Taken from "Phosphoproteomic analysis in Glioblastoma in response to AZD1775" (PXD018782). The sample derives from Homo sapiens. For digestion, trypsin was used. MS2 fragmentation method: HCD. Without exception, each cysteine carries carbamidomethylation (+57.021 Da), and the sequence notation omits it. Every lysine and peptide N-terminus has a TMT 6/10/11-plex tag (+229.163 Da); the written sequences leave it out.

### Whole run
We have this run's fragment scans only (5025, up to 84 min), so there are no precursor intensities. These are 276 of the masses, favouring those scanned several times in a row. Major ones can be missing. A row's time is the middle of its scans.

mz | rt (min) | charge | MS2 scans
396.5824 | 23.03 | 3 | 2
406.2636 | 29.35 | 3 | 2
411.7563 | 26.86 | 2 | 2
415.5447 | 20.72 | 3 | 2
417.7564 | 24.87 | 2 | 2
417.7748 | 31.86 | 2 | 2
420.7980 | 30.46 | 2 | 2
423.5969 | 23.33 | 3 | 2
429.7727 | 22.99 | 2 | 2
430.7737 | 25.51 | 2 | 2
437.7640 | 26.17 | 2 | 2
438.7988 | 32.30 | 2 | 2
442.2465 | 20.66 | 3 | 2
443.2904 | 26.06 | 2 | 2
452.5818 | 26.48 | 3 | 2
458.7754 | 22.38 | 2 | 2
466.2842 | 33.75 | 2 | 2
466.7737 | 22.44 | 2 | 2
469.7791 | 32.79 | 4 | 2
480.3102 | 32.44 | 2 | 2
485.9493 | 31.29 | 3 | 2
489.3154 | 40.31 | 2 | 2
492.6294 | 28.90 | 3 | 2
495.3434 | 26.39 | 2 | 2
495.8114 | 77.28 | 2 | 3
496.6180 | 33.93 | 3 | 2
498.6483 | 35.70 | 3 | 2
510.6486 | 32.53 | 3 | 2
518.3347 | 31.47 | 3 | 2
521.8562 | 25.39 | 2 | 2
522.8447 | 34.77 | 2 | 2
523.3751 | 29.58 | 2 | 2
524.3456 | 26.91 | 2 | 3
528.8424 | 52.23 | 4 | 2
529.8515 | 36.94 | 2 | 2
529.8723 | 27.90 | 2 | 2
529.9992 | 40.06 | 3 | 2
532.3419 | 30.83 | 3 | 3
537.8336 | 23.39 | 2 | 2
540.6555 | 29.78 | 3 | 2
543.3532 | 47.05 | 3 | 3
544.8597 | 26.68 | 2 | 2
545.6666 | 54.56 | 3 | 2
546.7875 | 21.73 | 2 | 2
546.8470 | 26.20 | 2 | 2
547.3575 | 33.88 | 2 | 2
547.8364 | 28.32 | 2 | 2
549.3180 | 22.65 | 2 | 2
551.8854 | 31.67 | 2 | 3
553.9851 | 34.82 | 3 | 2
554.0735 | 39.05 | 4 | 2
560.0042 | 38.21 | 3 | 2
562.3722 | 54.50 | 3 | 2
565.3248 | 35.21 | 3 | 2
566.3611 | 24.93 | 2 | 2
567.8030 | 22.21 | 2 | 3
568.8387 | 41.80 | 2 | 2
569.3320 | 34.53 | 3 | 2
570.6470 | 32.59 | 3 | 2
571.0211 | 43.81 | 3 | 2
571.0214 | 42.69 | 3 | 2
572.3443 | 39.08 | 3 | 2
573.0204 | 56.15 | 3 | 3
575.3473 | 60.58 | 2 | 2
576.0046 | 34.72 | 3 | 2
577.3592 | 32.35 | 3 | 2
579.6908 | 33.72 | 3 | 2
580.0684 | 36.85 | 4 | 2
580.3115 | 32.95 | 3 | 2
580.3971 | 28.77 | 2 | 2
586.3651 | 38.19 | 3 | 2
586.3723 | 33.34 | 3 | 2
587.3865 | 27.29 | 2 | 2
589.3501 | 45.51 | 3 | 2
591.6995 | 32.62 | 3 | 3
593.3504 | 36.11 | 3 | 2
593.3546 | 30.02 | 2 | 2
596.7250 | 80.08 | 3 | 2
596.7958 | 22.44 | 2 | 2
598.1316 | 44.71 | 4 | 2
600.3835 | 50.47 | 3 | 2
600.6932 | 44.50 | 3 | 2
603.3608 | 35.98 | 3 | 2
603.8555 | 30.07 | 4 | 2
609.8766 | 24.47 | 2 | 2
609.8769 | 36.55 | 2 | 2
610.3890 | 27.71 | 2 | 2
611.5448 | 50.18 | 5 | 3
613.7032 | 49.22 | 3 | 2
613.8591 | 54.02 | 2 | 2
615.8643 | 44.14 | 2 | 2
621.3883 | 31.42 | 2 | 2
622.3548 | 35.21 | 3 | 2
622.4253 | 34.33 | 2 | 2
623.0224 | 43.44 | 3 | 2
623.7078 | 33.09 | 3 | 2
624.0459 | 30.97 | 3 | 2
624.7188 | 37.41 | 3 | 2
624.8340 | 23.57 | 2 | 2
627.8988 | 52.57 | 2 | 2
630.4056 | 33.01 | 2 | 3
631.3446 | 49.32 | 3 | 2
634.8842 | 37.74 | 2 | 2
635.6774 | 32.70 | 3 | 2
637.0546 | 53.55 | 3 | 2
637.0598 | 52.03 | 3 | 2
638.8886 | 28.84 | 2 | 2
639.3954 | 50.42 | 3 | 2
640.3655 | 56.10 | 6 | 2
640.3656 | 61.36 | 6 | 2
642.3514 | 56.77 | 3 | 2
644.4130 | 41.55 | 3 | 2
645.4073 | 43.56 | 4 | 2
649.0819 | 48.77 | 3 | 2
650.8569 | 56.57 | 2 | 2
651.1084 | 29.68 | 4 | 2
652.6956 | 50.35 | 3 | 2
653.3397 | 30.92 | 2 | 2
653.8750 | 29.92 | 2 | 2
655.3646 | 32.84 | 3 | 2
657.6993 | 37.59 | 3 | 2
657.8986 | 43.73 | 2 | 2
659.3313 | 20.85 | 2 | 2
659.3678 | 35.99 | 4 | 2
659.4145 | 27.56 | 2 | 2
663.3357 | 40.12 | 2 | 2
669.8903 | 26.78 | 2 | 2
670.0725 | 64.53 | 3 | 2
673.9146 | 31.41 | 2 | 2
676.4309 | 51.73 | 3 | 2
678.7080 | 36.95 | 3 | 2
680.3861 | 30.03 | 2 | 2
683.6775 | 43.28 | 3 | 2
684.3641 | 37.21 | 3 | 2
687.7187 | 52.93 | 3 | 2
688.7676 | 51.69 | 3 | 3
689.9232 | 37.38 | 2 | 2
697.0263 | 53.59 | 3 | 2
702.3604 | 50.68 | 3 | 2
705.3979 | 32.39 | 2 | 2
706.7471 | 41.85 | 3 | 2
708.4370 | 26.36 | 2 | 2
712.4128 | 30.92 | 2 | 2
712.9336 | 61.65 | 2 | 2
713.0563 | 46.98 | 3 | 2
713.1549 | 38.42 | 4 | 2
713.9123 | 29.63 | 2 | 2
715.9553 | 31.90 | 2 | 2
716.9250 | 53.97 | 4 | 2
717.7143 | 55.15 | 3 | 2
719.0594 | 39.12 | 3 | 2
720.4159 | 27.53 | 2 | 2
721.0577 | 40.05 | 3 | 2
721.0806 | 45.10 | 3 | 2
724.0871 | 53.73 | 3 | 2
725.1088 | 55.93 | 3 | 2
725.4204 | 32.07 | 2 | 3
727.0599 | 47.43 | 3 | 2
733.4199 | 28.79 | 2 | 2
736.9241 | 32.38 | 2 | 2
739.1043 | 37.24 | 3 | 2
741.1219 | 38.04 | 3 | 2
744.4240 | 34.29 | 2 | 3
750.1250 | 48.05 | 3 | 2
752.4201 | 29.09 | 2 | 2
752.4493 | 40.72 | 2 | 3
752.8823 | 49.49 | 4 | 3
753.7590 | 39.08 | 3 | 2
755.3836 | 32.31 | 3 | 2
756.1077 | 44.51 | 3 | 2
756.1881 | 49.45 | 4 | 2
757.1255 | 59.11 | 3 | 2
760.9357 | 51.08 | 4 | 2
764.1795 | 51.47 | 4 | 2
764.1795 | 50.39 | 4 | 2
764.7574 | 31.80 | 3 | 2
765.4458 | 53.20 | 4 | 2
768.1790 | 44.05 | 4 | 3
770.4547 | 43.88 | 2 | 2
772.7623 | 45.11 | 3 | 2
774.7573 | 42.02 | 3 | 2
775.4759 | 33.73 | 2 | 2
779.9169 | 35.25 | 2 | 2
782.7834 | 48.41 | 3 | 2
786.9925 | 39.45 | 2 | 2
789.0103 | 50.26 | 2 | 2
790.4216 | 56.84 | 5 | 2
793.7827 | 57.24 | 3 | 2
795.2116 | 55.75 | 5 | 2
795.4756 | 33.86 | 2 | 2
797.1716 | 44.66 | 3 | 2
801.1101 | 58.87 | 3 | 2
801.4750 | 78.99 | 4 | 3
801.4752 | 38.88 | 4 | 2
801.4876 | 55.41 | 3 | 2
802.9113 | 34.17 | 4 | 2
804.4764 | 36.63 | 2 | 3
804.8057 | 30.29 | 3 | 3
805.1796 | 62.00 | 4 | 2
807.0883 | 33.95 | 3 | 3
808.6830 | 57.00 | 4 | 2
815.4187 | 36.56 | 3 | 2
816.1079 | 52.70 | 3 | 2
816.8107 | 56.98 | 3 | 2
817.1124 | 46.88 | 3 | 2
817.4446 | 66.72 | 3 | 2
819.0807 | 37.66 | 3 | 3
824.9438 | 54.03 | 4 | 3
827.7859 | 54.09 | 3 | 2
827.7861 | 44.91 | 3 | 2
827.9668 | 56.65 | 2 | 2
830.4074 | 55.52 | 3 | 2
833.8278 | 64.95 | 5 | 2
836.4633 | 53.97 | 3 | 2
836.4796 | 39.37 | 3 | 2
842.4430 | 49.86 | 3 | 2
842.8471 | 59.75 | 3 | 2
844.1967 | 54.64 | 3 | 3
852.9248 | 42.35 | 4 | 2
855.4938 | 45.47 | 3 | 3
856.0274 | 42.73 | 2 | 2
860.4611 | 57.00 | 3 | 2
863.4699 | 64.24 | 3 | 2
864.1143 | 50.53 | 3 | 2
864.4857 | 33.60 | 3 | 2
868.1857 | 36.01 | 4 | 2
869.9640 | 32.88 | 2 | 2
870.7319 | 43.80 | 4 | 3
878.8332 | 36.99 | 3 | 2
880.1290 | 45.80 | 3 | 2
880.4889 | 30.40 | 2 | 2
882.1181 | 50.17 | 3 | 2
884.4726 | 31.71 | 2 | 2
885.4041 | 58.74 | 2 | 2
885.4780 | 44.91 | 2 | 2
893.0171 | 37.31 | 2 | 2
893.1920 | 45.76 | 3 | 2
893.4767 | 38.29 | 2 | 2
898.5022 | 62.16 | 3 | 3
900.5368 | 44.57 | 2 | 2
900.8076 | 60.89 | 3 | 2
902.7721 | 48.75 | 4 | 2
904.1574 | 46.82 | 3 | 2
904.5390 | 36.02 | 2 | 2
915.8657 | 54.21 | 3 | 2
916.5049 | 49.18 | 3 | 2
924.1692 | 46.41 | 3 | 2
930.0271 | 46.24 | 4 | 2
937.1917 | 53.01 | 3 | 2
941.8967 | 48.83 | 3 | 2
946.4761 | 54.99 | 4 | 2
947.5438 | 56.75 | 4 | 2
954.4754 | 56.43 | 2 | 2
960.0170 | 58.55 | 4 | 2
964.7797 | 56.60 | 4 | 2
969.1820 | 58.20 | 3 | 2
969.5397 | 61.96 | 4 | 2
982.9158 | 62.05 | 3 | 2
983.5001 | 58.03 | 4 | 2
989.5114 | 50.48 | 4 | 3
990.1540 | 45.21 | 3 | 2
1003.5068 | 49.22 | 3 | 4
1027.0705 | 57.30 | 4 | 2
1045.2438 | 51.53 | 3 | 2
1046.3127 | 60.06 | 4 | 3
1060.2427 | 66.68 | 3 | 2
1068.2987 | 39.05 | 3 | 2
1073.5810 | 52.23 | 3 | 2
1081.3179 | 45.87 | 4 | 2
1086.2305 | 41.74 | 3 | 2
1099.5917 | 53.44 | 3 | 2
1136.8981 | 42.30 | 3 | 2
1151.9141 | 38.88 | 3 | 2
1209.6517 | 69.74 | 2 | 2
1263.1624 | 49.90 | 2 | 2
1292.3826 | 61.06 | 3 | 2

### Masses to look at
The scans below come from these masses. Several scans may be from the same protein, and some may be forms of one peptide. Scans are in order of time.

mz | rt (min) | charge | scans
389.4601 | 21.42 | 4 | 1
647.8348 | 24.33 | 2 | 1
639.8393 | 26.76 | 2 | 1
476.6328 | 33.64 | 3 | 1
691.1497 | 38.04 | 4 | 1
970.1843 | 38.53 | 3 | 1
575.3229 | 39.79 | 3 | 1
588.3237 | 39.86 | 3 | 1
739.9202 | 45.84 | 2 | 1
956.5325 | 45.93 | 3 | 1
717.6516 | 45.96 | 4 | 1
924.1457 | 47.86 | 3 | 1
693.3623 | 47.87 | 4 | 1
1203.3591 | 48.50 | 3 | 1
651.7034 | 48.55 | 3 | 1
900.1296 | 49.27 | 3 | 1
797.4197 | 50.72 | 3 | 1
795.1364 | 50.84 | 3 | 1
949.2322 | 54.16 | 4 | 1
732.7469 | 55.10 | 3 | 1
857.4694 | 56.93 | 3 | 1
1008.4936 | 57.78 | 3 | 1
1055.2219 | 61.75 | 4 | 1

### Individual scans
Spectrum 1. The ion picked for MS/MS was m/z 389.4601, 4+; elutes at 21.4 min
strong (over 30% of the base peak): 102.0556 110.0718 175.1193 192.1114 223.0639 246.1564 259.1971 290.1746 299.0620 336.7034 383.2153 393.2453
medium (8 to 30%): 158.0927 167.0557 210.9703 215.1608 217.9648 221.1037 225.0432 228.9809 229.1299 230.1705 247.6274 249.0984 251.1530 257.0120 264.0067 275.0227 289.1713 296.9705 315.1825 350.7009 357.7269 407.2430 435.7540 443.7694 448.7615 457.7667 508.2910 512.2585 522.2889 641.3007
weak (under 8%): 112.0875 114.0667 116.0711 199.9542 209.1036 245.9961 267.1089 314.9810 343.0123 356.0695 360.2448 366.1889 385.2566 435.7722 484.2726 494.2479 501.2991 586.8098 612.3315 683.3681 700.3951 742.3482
Call: RDQALTEEHAR (secure)
From: Alpha-actinin-1 (ACTN1, P12814)
Peak annotations:
- 102.06: immonium E
- 110.07: immonium H
- 112.09: immonium R-NH3
- 158.09: y_1-NH3
- 175.12: y_1
- 192.11: y_3++
- 209.10: internal HA
- 229.13: y_2-NH3
- 230.17: whole tag
- 246.16: y_2
- 247.63: y_4-H2O++
- 249.10: internal EH-H2O
- 251.15: b_2++
- 267.11: internal EH
- 315.18: b_3++
- 350.70: b_4++
- 366.19: y_3-NH3
- 383.22: y_3
- 407.24: b_5++
- 448.76: b_6-H2O++
- 457.77: b_6++
- 484.27: b_2-NH3
- 494.25: y_4-H2O
- 501.30: b_2
- 512.26: y_4
- 522.29: b_7++
- 586.81: b_8++
- 612.33: b_3-NH3
- 641.30: y_5
- 683.37: b_4-NH3
- 700.40: b_4
- 742.35: y_6

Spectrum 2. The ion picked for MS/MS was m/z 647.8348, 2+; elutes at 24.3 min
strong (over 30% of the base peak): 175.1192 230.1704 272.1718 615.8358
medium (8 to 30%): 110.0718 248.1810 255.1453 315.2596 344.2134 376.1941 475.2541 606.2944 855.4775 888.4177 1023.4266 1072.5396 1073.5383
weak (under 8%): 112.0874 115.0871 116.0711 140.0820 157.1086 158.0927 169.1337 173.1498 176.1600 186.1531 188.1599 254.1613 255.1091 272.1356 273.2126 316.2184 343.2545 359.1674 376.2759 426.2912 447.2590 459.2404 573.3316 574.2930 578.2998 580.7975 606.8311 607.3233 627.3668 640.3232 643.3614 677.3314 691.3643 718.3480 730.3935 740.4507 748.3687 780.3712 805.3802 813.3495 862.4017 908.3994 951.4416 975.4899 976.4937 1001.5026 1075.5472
Call: LM[+15.9949]SNLDSNR (secure)
From: Protein S100-A4 (S100A4, P26447)
Peak annotations:
- 112.09: immonium R-NH3
- 157.11: y_1-H2O
- 158.09: y_1-NH3
- 175.12: y_1
- 230.17: whole tag
- 272.14: y_2-NH3
- 315.26: a_1
- 343.25: b_1
- 359.17: y_3-NH3
- 376.19: y_3
- 426.29: b_2-CH4SO
- 615.84: precursor-CH4SO++
- 627.37: b_4-CH4SO
- 691.36: b_4
- 718.35: y_6
- 740.45: b_5-CH4SO
- 805.38: y_7
- 855.48: b_6-CH4SO
- 888.42: y_8-CH4SO
Another precursor seems to contribute: NMMAACDPR [z=2] - y_2 272.17, b_2 475.25, b_3 606.29, b_4 677.33, b_5 748.37, b_6 908.40, b_7 1023.43

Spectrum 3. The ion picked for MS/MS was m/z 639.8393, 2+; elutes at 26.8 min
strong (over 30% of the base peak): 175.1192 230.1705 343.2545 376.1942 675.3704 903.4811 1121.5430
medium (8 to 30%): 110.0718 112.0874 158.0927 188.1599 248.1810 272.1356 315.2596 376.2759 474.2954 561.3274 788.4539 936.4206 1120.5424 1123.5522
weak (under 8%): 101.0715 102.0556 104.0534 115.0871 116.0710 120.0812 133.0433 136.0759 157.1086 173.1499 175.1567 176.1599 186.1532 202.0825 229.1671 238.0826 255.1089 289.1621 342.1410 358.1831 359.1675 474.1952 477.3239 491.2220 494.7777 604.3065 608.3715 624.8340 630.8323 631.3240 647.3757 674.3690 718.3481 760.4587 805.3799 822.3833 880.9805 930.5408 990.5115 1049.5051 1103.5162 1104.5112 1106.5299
Against scan 2, the neutral mass is about 15.99 Da lighter. Recurring here: scan 2's b_1, y_1, y_3, y_6 and y_7. Shifted by that mass: scan 2's b_4 to 675.37.
Call: LMSNLDSNR (secure)
From: Protein S100-A4 (S100A4, P26447)
Peak annotations:
- 104.05: immonium M
- 112.09: immonium R-NH3
- 157.11: y_1-H2O
- 158.09: y_1-NH3
- 175.12: y_1
- 202.08: internal SN
- 230.17: whole tag
- 272.14: y_2-NH3
- 289.16: y_2
- 315.26: a_1
- 343.25: b_1
- 358.18: y_3-H2O
- 359.17: y_3-NH3
- 376.19: y_3
- 474.20: y_4-NH3
- 474.30: b_2
- 491.22: y_4
- 561.33: b_3
- 604.31: y_5
- 630.83: precursor-H2O++
- 631.32: precursor-NH3++
- 647.38: a_4
- 675.37: b_4
- 718.35: y_6
- 760.46: a_5
- 788.45: b_5
- 805.38: y_7
- 903.48: b_6
- 936.42: y_8
- 990.51: b_7

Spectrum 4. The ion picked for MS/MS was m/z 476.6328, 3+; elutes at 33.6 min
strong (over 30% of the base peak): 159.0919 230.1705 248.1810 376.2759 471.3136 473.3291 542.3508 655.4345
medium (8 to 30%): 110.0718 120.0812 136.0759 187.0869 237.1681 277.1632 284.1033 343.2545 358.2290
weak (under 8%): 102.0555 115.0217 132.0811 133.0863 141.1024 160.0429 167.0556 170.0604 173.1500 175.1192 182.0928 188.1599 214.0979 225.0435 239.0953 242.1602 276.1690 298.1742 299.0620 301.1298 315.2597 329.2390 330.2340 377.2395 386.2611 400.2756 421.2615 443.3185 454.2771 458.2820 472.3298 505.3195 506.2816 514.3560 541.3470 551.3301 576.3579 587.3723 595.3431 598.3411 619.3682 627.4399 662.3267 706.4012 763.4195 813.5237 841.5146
Call: QLALWNPK (secure)
From: Coronin-1C (CORO1C, Q9ULV4)
Peak annotations:
- 159.09: immonium W
- 230.17: whole tag
- 237.17: y_2++
- 301.13: internal WN
- 330.23: a_1
- 358.23: b_1
- 376.28: y_1
- 443.32: a_2
- 471.31: b_2
- 473.33: y_2
- 514.36: a_3
- 542.35: b_3
- 587.37: y_3
- 627.44: a_4
- 655.43: b_4
- 813.52: a_5
- 841.51: b_5

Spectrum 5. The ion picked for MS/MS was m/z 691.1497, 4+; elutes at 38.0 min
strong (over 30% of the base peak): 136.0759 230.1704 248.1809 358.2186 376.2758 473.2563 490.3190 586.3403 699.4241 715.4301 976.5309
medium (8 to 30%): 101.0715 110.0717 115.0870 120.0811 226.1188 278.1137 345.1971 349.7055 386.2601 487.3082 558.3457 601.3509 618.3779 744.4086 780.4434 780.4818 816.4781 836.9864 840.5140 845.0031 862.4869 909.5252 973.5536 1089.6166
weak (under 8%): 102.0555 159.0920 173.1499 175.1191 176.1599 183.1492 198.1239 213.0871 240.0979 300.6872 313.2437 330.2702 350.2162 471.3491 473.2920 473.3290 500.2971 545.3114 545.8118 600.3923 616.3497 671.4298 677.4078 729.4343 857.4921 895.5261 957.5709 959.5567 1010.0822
Call: DQLIYNLLKEEQTPQNK (secure)
From: L-lactate dehydrogenase A chain (LDHA, P00338)
Peak annotations:
- 101.07: immonium Q
- 102.06: immonium E
- 136.08: immonium Y
- 198.12: internal PQ-CO
- 226.12: internal PQ
- 230.17: whole tag
- 278.11: internal YN
- 345.20: b_1
- 349.71: y_4-NH3++
- 358.22: y_4++
- 376.28: y_1
- 471.35: internal LK
- 473.26: b_2
- 473.29: y_2-NH3
- 487.31: internal KE
- 490.32: y_2
- 558.35: a_3
- 586.34: b_3
- 600.39: internal LKE
- 601.35: y_3-NH3
- 616.35: internal KEE
- 618.38: y_3
- 671.43: a_4
- 699.42: b_4
- 715.43: y_4
- 729.43: internal LKEE
- 744.41: internal KEEQ
- 780.44: y_9++
- 780.48: b_9++
- 816.48: y_5
- 836.99: y_10++
- 845.00: b_10++
- 862.49: b_5
- 909.53: b_11++
- 973.55: b_12++
- 976.53: b_6
- 1089.62: b_7

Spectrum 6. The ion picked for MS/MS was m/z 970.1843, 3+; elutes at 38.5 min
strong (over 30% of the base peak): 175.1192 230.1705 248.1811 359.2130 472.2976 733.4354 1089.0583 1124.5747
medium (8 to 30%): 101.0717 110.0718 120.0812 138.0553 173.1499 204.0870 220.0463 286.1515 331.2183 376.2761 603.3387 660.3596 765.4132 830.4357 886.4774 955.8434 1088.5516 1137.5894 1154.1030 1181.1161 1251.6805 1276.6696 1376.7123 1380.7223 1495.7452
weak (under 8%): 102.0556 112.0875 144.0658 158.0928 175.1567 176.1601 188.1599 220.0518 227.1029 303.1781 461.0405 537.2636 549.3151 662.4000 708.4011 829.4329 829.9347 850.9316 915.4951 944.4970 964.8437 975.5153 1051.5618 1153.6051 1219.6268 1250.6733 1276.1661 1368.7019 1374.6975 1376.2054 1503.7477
Call: ELMGPWNKDEISTTDAIFVQR (secure)
From: Plasminogen activator inhibitor 1 (SERPINE1, P05121)
Peak annotations:
- 101.07: immonium Q
- 102.06: immonium E
- 112.09: immonium R-NH3
- 120.08: immonium F
- 158.09: y_1-NH3
- 175.12: y_1
- 230.17: whole tag
- 286.15: y_2-NH3
- 303.18: y_2
- 331.22: a_1
- 359.21: b_1
- 472.30: b_2
- 549.32: y_4
- 603.34: b_3
- 660.36: b_4
- 662.40: y_5
- 733.44: y_6
- 765.41: b_9++
- 829.93: b_10++
- 886.48: b_11++
- 1088.55: b_15++
- 1089.06: b_15++ isotope
- 1137.59: y_10
- 1153.61: y_18++
- 1250.67: y_11

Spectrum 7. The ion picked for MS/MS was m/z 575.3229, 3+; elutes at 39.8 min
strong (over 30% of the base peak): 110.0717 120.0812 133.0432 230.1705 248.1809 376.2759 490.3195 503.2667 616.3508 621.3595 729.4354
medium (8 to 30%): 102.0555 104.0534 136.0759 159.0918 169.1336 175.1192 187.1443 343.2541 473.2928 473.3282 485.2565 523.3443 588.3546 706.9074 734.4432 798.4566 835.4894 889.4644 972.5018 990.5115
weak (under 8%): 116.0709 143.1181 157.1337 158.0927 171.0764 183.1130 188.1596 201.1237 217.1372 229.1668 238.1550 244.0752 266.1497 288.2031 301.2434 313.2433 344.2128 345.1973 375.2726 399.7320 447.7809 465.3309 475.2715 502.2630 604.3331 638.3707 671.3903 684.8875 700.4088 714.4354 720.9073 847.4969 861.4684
Call: DGTILCTLMNK (secure)
From: Calponin-2 (CNN2, Q99439)
Peak annotations:
- 104.05: immonium M
- 133.04: immonium C(cam)
- 230.17: whole tag
- 345.20: b_1
- 376.28: y_1
- 473.29: y_2-NH3
- 475.27: a_3
- 485.26: b_3-H2O
- 490.32: y_2
- 503.27: b_3
- 588.35: a_4
- 604.33: y_3-NH3
- 616.35: b_4
- 621.36: y_3
- 729.44: b_5
- 734.44: y_4
- 835.49: y_5
- 861.47: a_6
- 889.46: b_6
- 972.50: b_7-H2O
- 990.51: b_7

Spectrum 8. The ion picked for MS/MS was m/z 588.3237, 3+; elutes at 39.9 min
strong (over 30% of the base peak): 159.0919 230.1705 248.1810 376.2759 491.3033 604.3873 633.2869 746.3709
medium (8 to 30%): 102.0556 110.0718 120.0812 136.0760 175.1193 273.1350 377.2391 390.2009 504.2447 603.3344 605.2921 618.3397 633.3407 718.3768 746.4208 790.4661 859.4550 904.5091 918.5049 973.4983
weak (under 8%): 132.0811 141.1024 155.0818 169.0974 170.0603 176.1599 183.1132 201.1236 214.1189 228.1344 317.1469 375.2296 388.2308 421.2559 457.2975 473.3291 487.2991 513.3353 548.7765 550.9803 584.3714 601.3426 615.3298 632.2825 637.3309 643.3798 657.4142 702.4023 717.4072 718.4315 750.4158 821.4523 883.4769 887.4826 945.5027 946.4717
Call: CNEIINWLDK (secure)
From: Heat shock cognate 71 kDa protein (HSPA8, P11142)
Peak annotations:
- 102.06: immonium E
- 159.09: immonium W
- 228.13: internal IN
- 230.17: whole tag
- 376.28: y_1
- 390.20: b_1
- 491.30: y_2
- 504.24: b_2
- 604.39: y_3
- 605.29: a_3
- 633.29: b_3
- 718.38: a_4
- 746.37: b_4
- 790.47: y_4
- 859.46: b_5
- 887.48: y_5-NH3
- 904.51: y_5
- 945.50: a_6
- 973.50: b_6

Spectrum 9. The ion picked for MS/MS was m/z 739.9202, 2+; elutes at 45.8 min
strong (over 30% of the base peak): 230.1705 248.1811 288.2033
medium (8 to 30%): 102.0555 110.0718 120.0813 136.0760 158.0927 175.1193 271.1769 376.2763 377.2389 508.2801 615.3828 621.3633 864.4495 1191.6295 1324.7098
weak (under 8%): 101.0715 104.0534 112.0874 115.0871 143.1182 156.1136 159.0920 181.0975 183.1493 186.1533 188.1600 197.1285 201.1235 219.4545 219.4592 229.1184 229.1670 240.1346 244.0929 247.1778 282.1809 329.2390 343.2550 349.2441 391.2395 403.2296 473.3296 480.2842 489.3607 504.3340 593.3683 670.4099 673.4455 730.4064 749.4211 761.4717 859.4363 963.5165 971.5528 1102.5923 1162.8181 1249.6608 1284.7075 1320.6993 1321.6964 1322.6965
Call: FMLQDVLDLR (secure)
From: Eukaryotic translation initiation factor 4 gamma 1 (EIF4G1, Q04637) (or a close relative)
Peak annotations:
- 101.07: immonium Q
- 104.05: immonium M
- 112.09: immonium R-NH3
- 120.08: immonium F
- 158.09: y_1-NH3
- 175.12: y_1
- 201.12: internal LD-CO
- 229.12: internal LD
- 230.17: whole tag
- 244.09: internal QD
- 271.18: y_2-NH3
- 288.20: y_2
- 349.24: a_1
- 377.24: b_1
- 403.23: y_3
- 480.28: a_2
- 508.28: b_2
- 593.37: a_3
- 615.38: y_5
- 621.36: b_3
- 730.41: y_6
- 749.42: b_4
- 864.45: b_5
- 963.52: b_6
- 971.55: y_8
- 1102.59: y_9
- 1191.63: b_8

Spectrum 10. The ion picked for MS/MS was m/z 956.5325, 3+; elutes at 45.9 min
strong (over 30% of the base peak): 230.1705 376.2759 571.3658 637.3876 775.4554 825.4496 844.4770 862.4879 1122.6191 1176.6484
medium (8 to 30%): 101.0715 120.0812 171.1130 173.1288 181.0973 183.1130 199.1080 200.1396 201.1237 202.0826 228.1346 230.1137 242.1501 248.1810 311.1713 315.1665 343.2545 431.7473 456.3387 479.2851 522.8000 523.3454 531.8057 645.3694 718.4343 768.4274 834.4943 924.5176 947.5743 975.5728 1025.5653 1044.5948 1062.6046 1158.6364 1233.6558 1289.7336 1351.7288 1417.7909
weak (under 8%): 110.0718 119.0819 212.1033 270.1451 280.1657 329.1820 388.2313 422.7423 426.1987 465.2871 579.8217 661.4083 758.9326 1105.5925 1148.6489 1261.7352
Call: LLDFGSLSNLQVTQPTVGMNFK (secure)
From: Small ribosomal subunit protein eS17 (RPS17, P08708)
Peak annotations:
- 101.07: immonium Q
- 120.08: immonium F
- 171.11: internal PT-CO
- 173.13: internal SL-CO
- 181.10: internal PT-H2O
- 183.11: internal SL-H2O
- 199.11: internal PT
- 200.14: internal NL-CO
- 201.12: internal SL
- 202.08: internal SN
- 212.10: internal TQ-H2O
- 228.13: internal NL
- 230.11: internal TQ
- 230.17: whole tag
- 242.15: internal LQ
- 311.17: internal QVT-H2O
- 315.17: internal LSN
- 329.18: internal QVT
- 343.25: b_1
- 376.28: y_1
- 456.34: b_2
- 523.35: y_2
- 571.37: b_3
- 637.39: y_3
- 718.43: b_4
- 768.43: y_4
- 775.46: b_5
- 825.45: y_5
- 834.49: a_6
- 844.48: b_6-H2O
- 862.49: b_6
- 924.52: y_6
- 947.57: a_7
- 975.57: b_7
- 1025.57: y_7
- 1044.59: b_8-H2O
- 1062.60: b_8
- 1105.59: y_8-NH3
- 1122.62: y_8
- 1148.65: a_9
- 1158.64: b_9-H2O
- 1176.65: b_9
- 1233.66: y_9-NH3
- 1261.74: a_10
- 1289.73: b_10
- 1351.73: y_10
- 1417.79: b_11

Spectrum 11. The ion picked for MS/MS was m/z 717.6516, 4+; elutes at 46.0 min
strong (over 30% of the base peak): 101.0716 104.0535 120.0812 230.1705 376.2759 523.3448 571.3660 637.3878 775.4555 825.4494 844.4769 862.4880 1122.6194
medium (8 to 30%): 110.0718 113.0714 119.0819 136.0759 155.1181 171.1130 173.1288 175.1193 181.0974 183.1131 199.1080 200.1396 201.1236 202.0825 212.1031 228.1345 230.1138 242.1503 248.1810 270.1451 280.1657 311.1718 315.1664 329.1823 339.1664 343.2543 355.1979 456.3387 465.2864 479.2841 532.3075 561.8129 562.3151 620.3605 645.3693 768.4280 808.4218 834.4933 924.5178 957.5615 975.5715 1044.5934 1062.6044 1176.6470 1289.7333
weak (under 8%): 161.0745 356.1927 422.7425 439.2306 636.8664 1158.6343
Same neutral mass as scan 10, in a different charge state and at about the same time. The peaks in common include that scan's b_10, y_1, y_2, y_3, y_4, y_5, y_6 and y_8.
Call: LLDFGSLSNLQVTQPTVGMNFK (secure)
From: Small ribosomal subunit protein eS17 (RPS17, P08708)
Peak annotations:
- 101.07: immonium Q
- 104.05: immonium M
- 120.08: immonium F
- 171.11: internal PT-CO
- 173.13: internal SL-CO
- 181.10: internal PT-H2O
- 183.11: internal SL-H2O
- 199.11: internal PT
- 200.14: internal NL-CO
- 201.12: internal SL
- 202.08: internal SN
- 212.10: internal TQ-H2O
- 228.13: internal NL
- 230.11: internal TQ
- 230.17: whole tag
- 242.15: internal LQ
- 311.17: internal QVT-H2O
- 315.17: internal LSN
- 329.18: internal QVT
- 343.25: b_1
- 355.20: internal PTVG
- 356.19: internal NLQ
- 376.28: y_1
- 456.34: b_2
- 523.34: y_2
- 561.81: y_8++
- 571.37: b_3
- 620.36: y_3-NH3
- 637.39: y_3
- 768.43: y_4
- 775.46: b_5
- 808.42: y_5-NH3
- 825.45: y_5
- 834.49: a_6
- 844.48: b_6-H2O
- 862.49: b_6
- 924.52: y_6
- 957.56: b_7-H2O
- 975.57: b_7
- 1044.59: b_8-H2O
- 1062.60: b_8
- 1122.62: y_8
- 1158.63: b_9-H2O
- 1176.65: b_9
- 1289.73: b_10

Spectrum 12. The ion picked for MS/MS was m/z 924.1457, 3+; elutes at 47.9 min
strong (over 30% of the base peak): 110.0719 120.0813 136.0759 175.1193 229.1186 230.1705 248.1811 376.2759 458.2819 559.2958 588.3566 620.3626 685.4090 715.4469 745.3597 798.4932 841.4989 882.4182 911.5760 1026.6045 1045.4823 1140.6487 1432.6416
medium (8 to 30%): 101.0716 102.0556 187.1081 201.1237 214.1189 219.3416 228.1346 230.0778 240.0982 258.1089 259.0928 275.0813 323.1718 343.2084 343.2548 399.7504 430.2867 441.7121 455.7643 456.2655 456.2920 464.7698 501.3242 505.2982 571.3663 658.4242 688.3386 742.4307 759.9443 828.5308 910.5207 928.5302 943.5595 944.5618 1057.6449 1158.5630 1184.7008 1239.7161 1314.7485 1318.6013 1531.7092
Call: LDINLLDNVVNCLYHGEGAQQR (secure)
From: Exportin-1 (XPO1, O14980)
Peak annotations:
- 101.07: immonium Q
- 102.06: immonium E
- 110.07: immonium H
- 136.08: immonium Y
- 175.12: y_1
- 201.12: internal DI-CO
- 214.12: internal NV
- 228.13: internal IN
- 229.12: internal DI
- 230.08: internal DN
- 230.17: whole tag
- 240.10: internal EGA-H2O
- 258.11: internal EGA
- 275.08: internal NC
- 343.25: b_1
- 430.29: a_2
- 441.71: y_8++
- 458.28: b_2
- 559.30: y_5
- 571.37: b_3
- 685.41: b_4
- 688.34: y_6
- 745.36: y_7
- 798.49: b_5
- 882.42: y_8
- 911.58: b_6
- 1026.60: b_7
- 1045.48: y_9
- 1140.65: b_8
- 1158.56: y_10
- 1239.72: b_9
- 1318.60: y_11
- 1432.64: y_12
- 1531.71: y_13

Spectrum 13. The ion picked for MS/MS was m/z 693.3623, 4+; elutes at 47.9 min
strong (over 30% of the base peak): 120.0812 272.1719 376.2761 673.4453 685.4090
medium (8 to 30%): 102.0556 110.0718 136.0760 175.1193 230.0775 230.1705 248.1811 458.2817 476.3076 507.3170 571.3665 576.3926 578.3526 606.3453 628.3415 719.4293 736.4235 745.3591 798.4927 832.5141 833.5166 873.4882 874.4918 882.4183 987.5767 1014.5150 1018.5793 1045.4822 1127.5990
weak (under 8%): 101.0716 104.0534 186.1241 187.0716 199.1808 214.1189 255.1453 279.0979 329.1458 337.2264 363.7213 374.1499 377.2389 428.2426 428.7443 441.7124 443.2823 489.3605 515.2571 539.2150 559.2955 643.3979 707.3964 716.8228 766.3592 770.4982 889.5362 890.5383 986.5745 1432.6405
Same neutral mass as scan 12, at another charge and at about the same time. The peaks in common include scan 12's b_5, y_1, y_5, y_7, y_8, y_8++, y_9 and y_12.
Call: LDINLLDNVVNCLYHGEGAQQR (secure)
From: Exportin-1 (XPO1, O14980)
Peak annotations:
- 101.07: immonium Q
- 102.06: immonium E
- 110.07: immonium H
- 136.08: immonium Y
- 175.12: y_1
- 230.17: whole tag
- 329.15: internal DNV
- 374.15: internal VNC
- 441.71: y_8++
- 458.28: b_2
- 559.30: y_5
- 571.37: b_3
- 685.41: b_4
- 716.82: y_12++
- 745.36: y_7
- 766.36: y_13++
- 770.50: a_5
- 798.49: b_5
- 882.42: y_8
- 1045.48: y_9
- 1432.64: y_12

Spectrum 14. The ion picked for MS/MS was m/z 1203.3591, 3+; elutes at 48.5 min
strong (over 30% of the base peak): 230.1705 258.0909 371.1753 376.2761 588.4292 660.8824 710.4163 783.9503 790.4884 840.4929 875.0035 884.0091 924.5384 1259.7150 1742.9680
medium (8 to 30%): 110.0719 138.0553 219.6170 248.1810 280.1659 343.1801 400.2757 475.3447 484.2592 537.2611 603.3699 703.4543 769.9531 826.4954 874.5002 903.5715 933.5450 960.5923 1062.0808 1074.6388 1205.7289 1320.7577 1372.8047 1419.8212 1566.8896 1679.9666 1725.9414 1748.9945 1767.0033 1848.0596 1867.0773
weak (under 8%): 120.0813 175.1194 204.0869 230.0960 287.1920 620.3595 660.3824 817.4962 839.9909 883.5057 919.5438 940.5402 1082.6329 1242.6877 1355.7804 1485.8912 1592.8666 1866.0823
Call: GLYGIKDDVFLSVPCILGQNGISDLVK (secure)
From: L-lactate dehydrogenase A chain (LDHA, P00338)
Peak annotations:
- 120.08: immonium F
- 230.10: internal PC-CO
- 230.17: whole tag
- 258.09: internal PC
- 287.19: b_1
- 371.18: internal PCI
- 376.28: y_1
- 400.28: b_2
- 475.34: y_2
- 484.26: internal PCIL
- 588.43: y_3
- 603.37: b_7++
- 620.36: b_4
- 660.88: b_8++
- 703.45: y_4
- 710.42: b_9++
- 783.95: b_10++
- 790.49: y_5
- 840.49: b_11++
- 875.00: b_12-H2O++
- 884.01: b_12++
- 903.57: y_6
- 924.54: b_13-H2O++
- 933.55: b_13++
- 960.59: y_7
- 1062.08: b_15++
- 1074.64: y_8
- 1205.73: b_7
- 1242.69: y_10-NH3
- 1259.72: y_10
- 1320.76: b_8
- 1355.78: y_11-NH3
- 1372.80: y_11
- 1419.82: b_9
- 1485.89: y_12
- 1566.89: b_10
- 1679.97: b_11
- 1725.94: y_14-NH3
- 1742.97: y_14
- 1748.99: b_12-H2O
- 1767.00: b_12
- 1848.06: b_13-H2O
- 1866.08: b_13

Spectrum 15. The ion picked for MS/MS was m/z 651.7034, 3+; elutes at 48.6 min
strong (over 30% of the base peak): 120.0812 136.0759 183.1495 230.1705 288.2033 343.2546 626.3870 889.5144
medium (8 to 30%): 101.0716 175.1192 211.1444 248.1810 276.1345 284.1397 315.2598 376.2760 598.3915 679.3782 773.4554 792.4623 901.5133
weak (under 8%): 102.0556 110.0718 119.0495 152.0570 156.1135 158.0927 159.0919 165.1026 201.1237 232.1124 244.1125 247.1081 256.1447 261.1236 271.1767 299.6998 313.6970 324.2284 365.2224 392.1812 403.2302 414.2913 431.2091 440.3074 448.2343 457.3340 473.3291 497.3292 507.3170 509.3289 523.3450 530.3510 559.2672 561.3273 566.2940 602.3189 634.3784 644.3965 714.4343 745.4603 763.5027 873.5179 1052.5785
Call: IPWFQYPIIYDIR (secure)
From: Prohibitin-2 (PHB2, Q99623)
Peak annotations:
- 101.07: immonium Q
- 120.08: immonium F
- 136.08: immonium Y
- 158.09: y_1-NH3
- 159.09: immonium W
- 175.12: y_1
- 183.15: internal PI-CO
- 211.14: internal PI
- 230.17: whole tag
- 256.14: internal PW-CO
- 261.12: internal YP
- 271.18: y_2-NH3
- 276.13: internal FQ
- 284.14: internal PW
- 288.20: y_2
- 315.26: a_1
- 324.23: internal PII
- 343.25: b_1
- 392.18: internal IYD
- 403.23: y_3
- 431.21: internal PWF
- 440.31: b_2
- 559.27: internal PWFQ
- 566.29: y_4
- 598.39: a_3
- 602.32: internal PIIYD
- 626.39: b_3
- 679.38: y_5
- 745.46: a_4
- 773.46: b_4
- 792.46: y_6
- 873.52: a_5
- 889.51: y_7
- 901.51: b_5
- 1052.58: y_8

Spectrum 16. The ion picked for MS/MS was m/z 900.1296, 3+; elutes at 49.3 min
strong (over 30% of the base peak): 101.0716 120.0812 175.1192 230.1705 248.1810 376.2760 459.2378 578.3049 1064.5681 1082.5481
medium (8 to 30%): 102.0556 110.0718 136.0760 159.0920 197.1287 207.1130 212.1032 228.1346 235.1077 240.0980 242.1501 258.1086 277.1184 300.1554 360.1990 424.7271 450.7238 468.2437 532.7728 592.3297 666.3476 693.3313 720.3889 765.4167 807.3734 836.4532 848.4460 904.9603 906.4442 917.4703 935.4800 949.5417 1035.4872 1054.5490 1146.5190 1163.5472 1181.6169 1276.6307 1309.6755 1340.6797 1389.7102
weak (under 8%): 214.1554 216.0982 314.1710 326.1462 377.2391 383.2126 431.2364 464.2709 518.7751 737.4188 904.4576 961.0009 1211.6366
Call: FSQQQSFVQILQEVNDFAGQR (secure)
From: Cdc42-interacting protein 4 (TRIP10, Q15642)
Peak annotations:
- 101.07: immonium Q
- 102.06: immonium E
- 120.08: immonium F
- 175.12: y_1
- 207.11: internal SF-CO
- 214.16: internal QI-CO
- 216.10: internal SQ
- 228.13: internal VQ
- 230.17: whole tag
- 235.11: internal SF
- 240.10: internal QE-H2O
- 242.15: internal QI
- 258.11: internal QE
- 360.20: y_3
- 377.24: b_1
- 431.24: y_4
- 464.27: b_2
- 578.30: y_5
- 592.33: b_3
- 693.33: y_6
- 720.39: b_4
- 807.37: y_7
- 848.45: b_5
- 906.44: y_8
- 917.47: b_6-H2O
- 935.48: b_6
- 1035.49: y_9
- 1054.55: a_7
- 1082.55: b_7
- 1146.52: y_10-NH3
- 1163.55: y_10
- 1181.62: b_8
- 1276.63: y_11
- 1309.68: b_9
- 1389.71: y_12

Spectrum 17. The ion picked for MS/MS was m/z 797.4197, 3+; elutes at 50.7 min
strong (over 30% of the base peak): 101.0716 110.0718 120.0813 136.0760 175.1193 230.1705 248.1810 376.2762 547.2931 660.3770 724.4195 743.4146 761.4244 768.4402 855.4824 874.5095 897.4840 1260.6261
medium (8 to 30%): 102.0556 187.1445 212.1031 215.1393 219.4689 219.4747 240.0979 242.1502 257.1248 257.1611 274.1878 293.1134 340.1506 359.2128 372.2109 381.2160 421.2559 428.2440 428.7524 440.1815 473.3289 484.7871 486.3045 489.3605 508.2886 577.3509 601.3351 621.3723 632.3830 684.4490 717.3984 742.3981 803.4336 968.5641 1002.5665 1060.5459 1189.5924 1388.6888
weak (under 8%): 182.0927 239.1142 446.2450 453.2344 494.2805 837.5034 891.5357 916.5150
Call: ESTITLQQAEYEFLSFVR (secure)
From: Oligoribonuclease, mitochondrial (REXO2, Q9Y3B8)
Peak annotations:
- 101.07: immonium Q
- 102.06: immonium E
- 120.08: immonium F
- 136.08: immonium Y
- 175.12: y_1
- 187.14: internal TI-CO
- 215.14: internal TI
- 230.17: whole tag
- 242.15: internal LQ
- 257.12: internal QQ
- 257.16: y_2-NH3
- 274.19: y_2
- 293.11: internal EY
- 359.21: b_1
- 421.26: y_3
- 440.18: internal YEF
- 446.25: b_2
- 508.29: y_4
- 547.29: b_3
- 621.37: y_5
- 632.38: a_4
- 660.38: b_4
- 743.41: b_5-H2O
- 761.42: b_5
- 768.44: y_6
- 874.51: b_6
- 897.48: y_7
- 1002.57: b_7
- 1060.55: y_8
- 1189.59: y_9
- 1260.63: y_10
- 1388.69: y_11

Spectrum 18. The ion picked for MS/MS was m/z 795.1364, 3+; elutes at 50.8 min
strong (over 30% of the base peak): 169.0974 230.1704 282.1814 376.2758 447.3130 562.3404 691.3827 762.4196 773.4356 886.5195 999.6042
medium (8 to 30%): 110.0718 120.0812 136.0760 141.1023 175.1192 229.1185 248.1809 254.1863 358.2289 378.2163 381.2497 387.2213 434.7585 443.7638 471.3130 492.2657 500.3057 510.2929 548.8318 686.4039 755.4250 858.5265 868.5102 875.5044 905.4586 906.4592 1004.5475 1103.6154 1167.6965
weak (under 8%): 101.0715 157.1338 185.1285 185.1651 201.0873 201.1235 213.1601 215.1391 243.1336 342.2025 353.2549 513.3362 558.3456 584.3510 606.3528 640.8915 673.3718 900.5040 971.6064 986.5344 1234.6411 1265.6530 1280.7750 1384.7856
Call: QLSQSLLPAIVELAEDAK (secure)
From: Serine/threonine-protein phosphatase 2A 65 kDa regulatory subunit A alpha isoform (PPP2R1A, P30153) (or a close relative)
Peak annotations:
- 101.07: immonium Q
- 141.10: internal PA-CO
- 157.13: internal AI-CO
- 169.10: internal PA
- 185.13: internal AI
- 185.17: internal IV-CO
- 201.09: internal AE
- 201.12: internal LS
- 213.16: internal IV
- 215.14: internal EL-CO
- 229.12: internal VE
- 230.17: whole tag
- 243.13: internal EL
- 282.18: internal LPA
- 342.20: internal IVE
- 358.23: b_1
- 376.28: y_1
- 381.25: internal PAIV
- 447.31: y_2
- 471.31: b_2
- 510.29: internal PAIVE
- 558.35: b_3
- 562.34: y_3
- 673.37: y_4-H2O
- 686.40: b_4
- 691.38: y_4
- 755.43: b_5-H2O
- 762.42: y_5
- 773.44: b_5
- 858.53: a_6
- 868.51: b_6-H2O
- 875.50: y_6
- 886.52: b_6
- 971.61: a_7
- 986.53: y_7-H2O
- 999.60: b_7
- 1004.55: y_7
- 1103.62: y_8
- 1167.70: b_9
- 1280.78: b_10
- 1384.79: y_11

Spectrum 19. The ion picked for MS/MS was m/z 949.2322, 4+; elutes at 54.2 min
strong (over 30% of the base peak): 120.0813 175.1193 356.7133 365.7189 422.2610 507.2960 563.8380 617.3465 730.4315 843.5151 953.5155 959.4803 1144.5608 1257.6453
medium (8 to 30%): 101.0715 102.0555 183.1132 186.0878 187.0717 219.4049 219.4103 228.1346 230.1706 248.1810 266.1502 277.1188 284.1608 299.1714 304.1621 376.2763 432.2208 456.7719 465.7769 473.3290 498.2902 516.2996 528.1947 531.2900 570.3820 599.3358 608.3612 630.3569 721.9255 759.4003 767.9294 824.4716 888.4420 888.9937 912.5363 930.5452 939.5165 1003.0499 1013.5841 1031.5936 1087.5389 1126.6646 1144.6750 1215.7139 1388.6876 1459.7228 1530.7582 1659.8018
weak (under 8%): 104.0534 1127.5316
Call: ASGATILSTLANLEGEETFEAAMLGQAEEVVQER (secure)
From: T-complex protein 1 subunit alpha (TCP1, P17987)
Peak annotations:
- 101.07: immonium Q
- 102.06: immonium E
- 104.05: immonium M
- 120.08: immonium F
- 175.12: y_1
- 186.09: internal AN
- 187.07: internal EG
- 228.13: internal NL
- 230.17: whole tag
- 266.15: y_4++
- 277.12: internal FE
- 299.17: internal LAN
- 304.16: y_2
- 432.22: y_3
- 498.29: b_4-H2O
- 516.30: b_4
- 531.29: y_4
- 599.34: b_5-H2O
- 617.35: b_5
- 630.36: y_5
- 730.43: b_6
- 759.40: y_6
- 843.52: b_7
- 888.44: y_7
- 912.54: b_8-H2O
- 930.55: b_8
- 959.48: y_8
- 1013.58: b_9-H2O
- 1031.59: b_9
- 1087.54: y_9
- 1126.66: b_10-H2O
- 1127.53: y_10-NH3
- 1144.56: y_10
- 1144.68: b_10
- 1215.71: b_11
- 1257.65: y_11
- 1388.69: y_12
- 1459.72: y_13
- 1530.76: y_14
- 1659.80: y_15

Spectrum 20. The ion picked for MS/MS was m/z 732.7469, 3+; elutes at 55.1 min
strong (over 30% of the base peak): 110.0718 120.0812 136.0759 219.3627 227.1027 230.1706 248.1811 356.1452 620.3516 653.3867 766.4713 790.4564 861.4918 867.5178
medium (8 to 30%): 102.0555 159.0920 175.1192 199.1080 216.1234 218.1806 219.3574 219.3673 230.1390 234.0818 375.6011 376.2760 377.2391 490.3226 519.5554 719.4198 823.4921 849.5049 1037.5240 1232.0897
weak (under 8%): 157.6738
Call: FIYITPEELAAVANFIR (secure)
From: DDRGK domain-containing protein 1 (DDRGK1, Q96HY6)
Peak annotations:
- 102.06: immonium E
- 120.08: immonium F
- 136.08: immonium Y
- 175.12: y_1
- 199.11: internal TP
- 227.10: internal PE
- 230.17: whole tag
- 356.15: internal PEE
- 377.24: b_1
- 490.32: b_2
- 620.35: y_5
- 653.39: b_3
- 719.42: y_6
- 766.47: b_4
- 790.46: y_7
- 849.50: b_5-H2O
- 861.49: y_8
- 867.52: b_5

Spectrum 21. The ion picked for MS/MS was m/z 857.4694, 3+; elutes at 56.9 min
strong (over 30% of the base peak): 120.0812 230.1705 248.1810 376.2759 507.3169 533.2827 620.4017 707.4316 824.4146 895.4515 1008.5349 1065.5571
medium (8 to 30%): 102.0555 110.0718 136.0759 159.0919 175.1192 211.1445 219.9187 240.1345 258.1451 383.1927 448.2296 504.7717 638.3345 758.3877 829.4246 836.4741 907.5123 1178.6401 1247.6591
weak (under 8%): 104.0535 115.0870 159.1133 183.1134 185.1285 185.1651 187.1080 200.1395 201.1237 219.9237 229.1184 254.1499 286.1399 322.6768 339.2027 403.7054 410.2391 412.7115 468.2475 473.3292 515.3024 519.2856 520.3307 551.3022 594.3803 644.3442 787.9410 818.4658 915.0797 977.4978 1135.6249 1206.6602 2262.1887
Call: GYTSWAIGLSVADLAESIMK (secure)
From: L-lactate dehydrogenase A chain (LDHA, P00338)
Peak annotations:
- 102.06: immonium E
- 104.05: immonium M
- 136.08: immonium Y
- 159.09: immonium W
- 159.11: internal SV-CO
- 183.11: internal LS-H2O
- 185.13: internal AI
- 187.11: internal SV
- 201.12: internal LS
- 229.12: internal DL
- 230.17: whole tag
- 240.13: internal GLS-H2O
- 258.15: internal GLS
- 286.14: internal VAD
- 376.28: y_1
- 507.32: y_2
- 551.30: b_3
- 620.40: y_3
- 638.33: b_4
- 707.43: y_4
- 818.47: y_5-H2O
- 824.41: b_5
- 836.47: y_5
- 895.45: b_6
- 907.51: y_6
- 1008.53: b_7
- 1065.56: b_8
- 1135.62: y_8
- 1178.64: b_9
- 1206.66: y_9
- 1247.66: b_10-H2O

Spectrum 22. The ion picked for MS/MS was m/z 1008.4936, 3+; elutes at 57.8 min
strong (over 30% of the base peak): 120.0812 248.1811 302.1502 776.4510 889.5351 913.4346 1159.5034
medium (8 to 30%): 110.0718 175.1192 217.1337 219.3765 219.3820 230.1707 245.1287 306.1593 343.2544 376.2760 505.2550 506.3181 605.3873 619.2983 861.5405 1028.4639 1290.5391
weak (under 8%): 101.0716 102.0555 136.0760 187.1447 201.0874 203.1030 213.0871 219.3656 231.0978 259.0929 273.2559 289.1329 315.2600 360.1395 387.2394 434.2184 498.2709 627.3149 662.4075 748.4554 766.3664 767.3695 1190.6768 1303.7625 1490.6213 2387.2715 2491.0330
Call: LYVGNIPFGITEEAMMDFFNAQMR (secure)
From: Splicing factor U2AF 65 kDa subunit (U2AF2, P26368)
Peak annotations:
- 101.07: immonium Q
- 102.06: immonium E
- 120.08: immonium F
- 136.08: immonium Y
- 175.12: y_1
- 201.09: internal EA
- 203.10: internal TE-CO
- 213.09: internal TE-H2O
- 217.13: internal PF-CO
- 230.17: whole tag
- 231.10: internal TE
- 245.13: internal PF
- 259.09: internal EE
- 289.13: y_2-NH3
- 302.15: internal PFG
- 306.16: y_2
- 315.26: a_1
- 343.25: b_1
- 360.14: internal TEE
- 434.22: y_3
- 505.26: y_4
- 506.32: b_2
- 605.39: b_3
- 619.30: y_5
- 662.41: b_4
- 748.46: a_5
- 766.37: y_6
- 776.45: b_5
- 861.54: a_6
- 889.54: b_6
- 913.43: y_7
- 1028.46: y_8
- 1159.50: y_9
- 1190.68: b_9
- 1290.54: y_10
- 1303.76: b_10
- 1490.62: y_12

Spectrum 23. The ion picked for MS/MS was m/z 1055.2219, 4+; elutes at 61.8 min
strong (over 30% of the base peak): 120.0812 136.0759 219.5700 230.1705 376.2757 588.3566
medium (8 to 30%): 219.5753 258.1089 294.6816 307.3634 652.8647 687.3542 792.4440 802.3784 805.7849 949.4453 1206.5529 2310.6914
Call: DNEVDFQEYCVFLSCIAM[+15.9949]MCNEFFEGFPDK as its M+2 isotope (outside chance); else DNEVDFQEYCVFLSCIAMM[+15.9949]CNEFFEGFPDK as its M+2 isotope (outside chance); else DNEVDFQEYCVFLSCIAM[+15.9949]MCN[+0.9840]EFFEGFPDK as its M+1 isotope (outside chance)
From: Protein S100-A4 (S100A4, P26447), if the peptide is right
Peak annotations for the first candidate:
- 120.08: immonium F
- 136.08: immonium Y
- 230.17: whole tag
- 258.11: internal QE
- 294.68: y_3++
- 376.28: y_1
- 588.36: y_3
- 687.35: b_4
- 792.44: y_5
- 802.38: b_5
- 949.45: b_6
- 1206.55: b_8

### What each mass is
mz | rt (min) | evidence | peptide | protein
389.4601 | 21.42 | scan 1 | RDQALTEEHAR | ACTN1
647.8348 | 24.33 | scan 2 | LM[+15.9949]SNLDSNR | S100A4
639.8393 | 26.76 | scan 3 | LMSNLDSNR | S100A4
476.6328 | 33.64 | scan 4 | QLALWNPK | CORO1C
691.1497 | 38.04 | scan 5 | DQLIYNLLKEEQTPQNK | LDHA
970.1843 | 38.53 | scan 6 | ELMGPWNKDEISTTDAIFVQR | SERPINE1
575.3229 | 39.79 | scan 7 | DGTILCTLMNK | CNN2
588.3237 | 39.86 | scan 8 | CNEIINWLDK | HSPA8
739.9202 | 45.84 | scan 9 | FMLQDVLDLR | EIF4G1 (or a close relative)
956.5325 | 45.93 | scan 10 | LLDFGSLSNLQVTQPTVGMNFK | RPS17
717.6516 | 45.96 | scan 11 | LLDFGSLSNLQVTQPTVGMNFK | RPS17
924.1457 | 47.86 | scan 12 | LDINLLDNVVNCLYHGEGAQQR | XPO1
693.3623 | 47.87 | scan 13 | LDINLLDNVVNCLYHGEGAQQR | XPO1
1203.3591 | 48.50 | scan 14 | GLYGIKDDVFLSVPCILGQNGISDLVK | LDHA
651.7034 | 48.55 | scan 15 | IPWFQYPIIYDIR | PHB2
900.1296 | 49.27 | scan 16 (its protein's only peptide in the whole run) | FSQQQSFVQILQEVNDFAGQR | TRIP10 (rests on one peptide)
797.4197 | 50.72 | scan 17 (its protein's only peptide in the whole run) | ESTITLQQAEYEFLSFVR | REXO2 (rests on one peptide)
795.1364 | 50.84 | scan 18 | QLSQSLLPAIVELAEDAK | PPP2R1A (or a close relative)
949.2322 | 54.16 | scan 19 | ASGATILSTLANLEGEETFEAAMLGQAEEVVQER | TCP1
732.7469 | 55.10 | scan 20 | FIYITPEELAAVANFIR | DDRGK1
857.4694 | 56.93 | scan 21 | GYTSWAIGLSVADLAESIMK | LDHA
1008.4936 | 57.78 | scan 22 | LYVGNIPFGITEEAMMDFFNAQMR | U2AF2
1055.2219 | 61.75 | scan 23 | DNEVDFQEYCVFLSCIAM[+15.9949]MCNEFFEGFPDK as its M+2 isotope (only a guess) | S100A4, if the peptide is right

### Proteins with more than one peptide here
- Scans 5, 14 and 21: 3 peptides of L-lactate dehydrogenase A chain (LDHA, P00338). These scans cover residues 6-22, 246-265 and 279-305 of its 332 residues.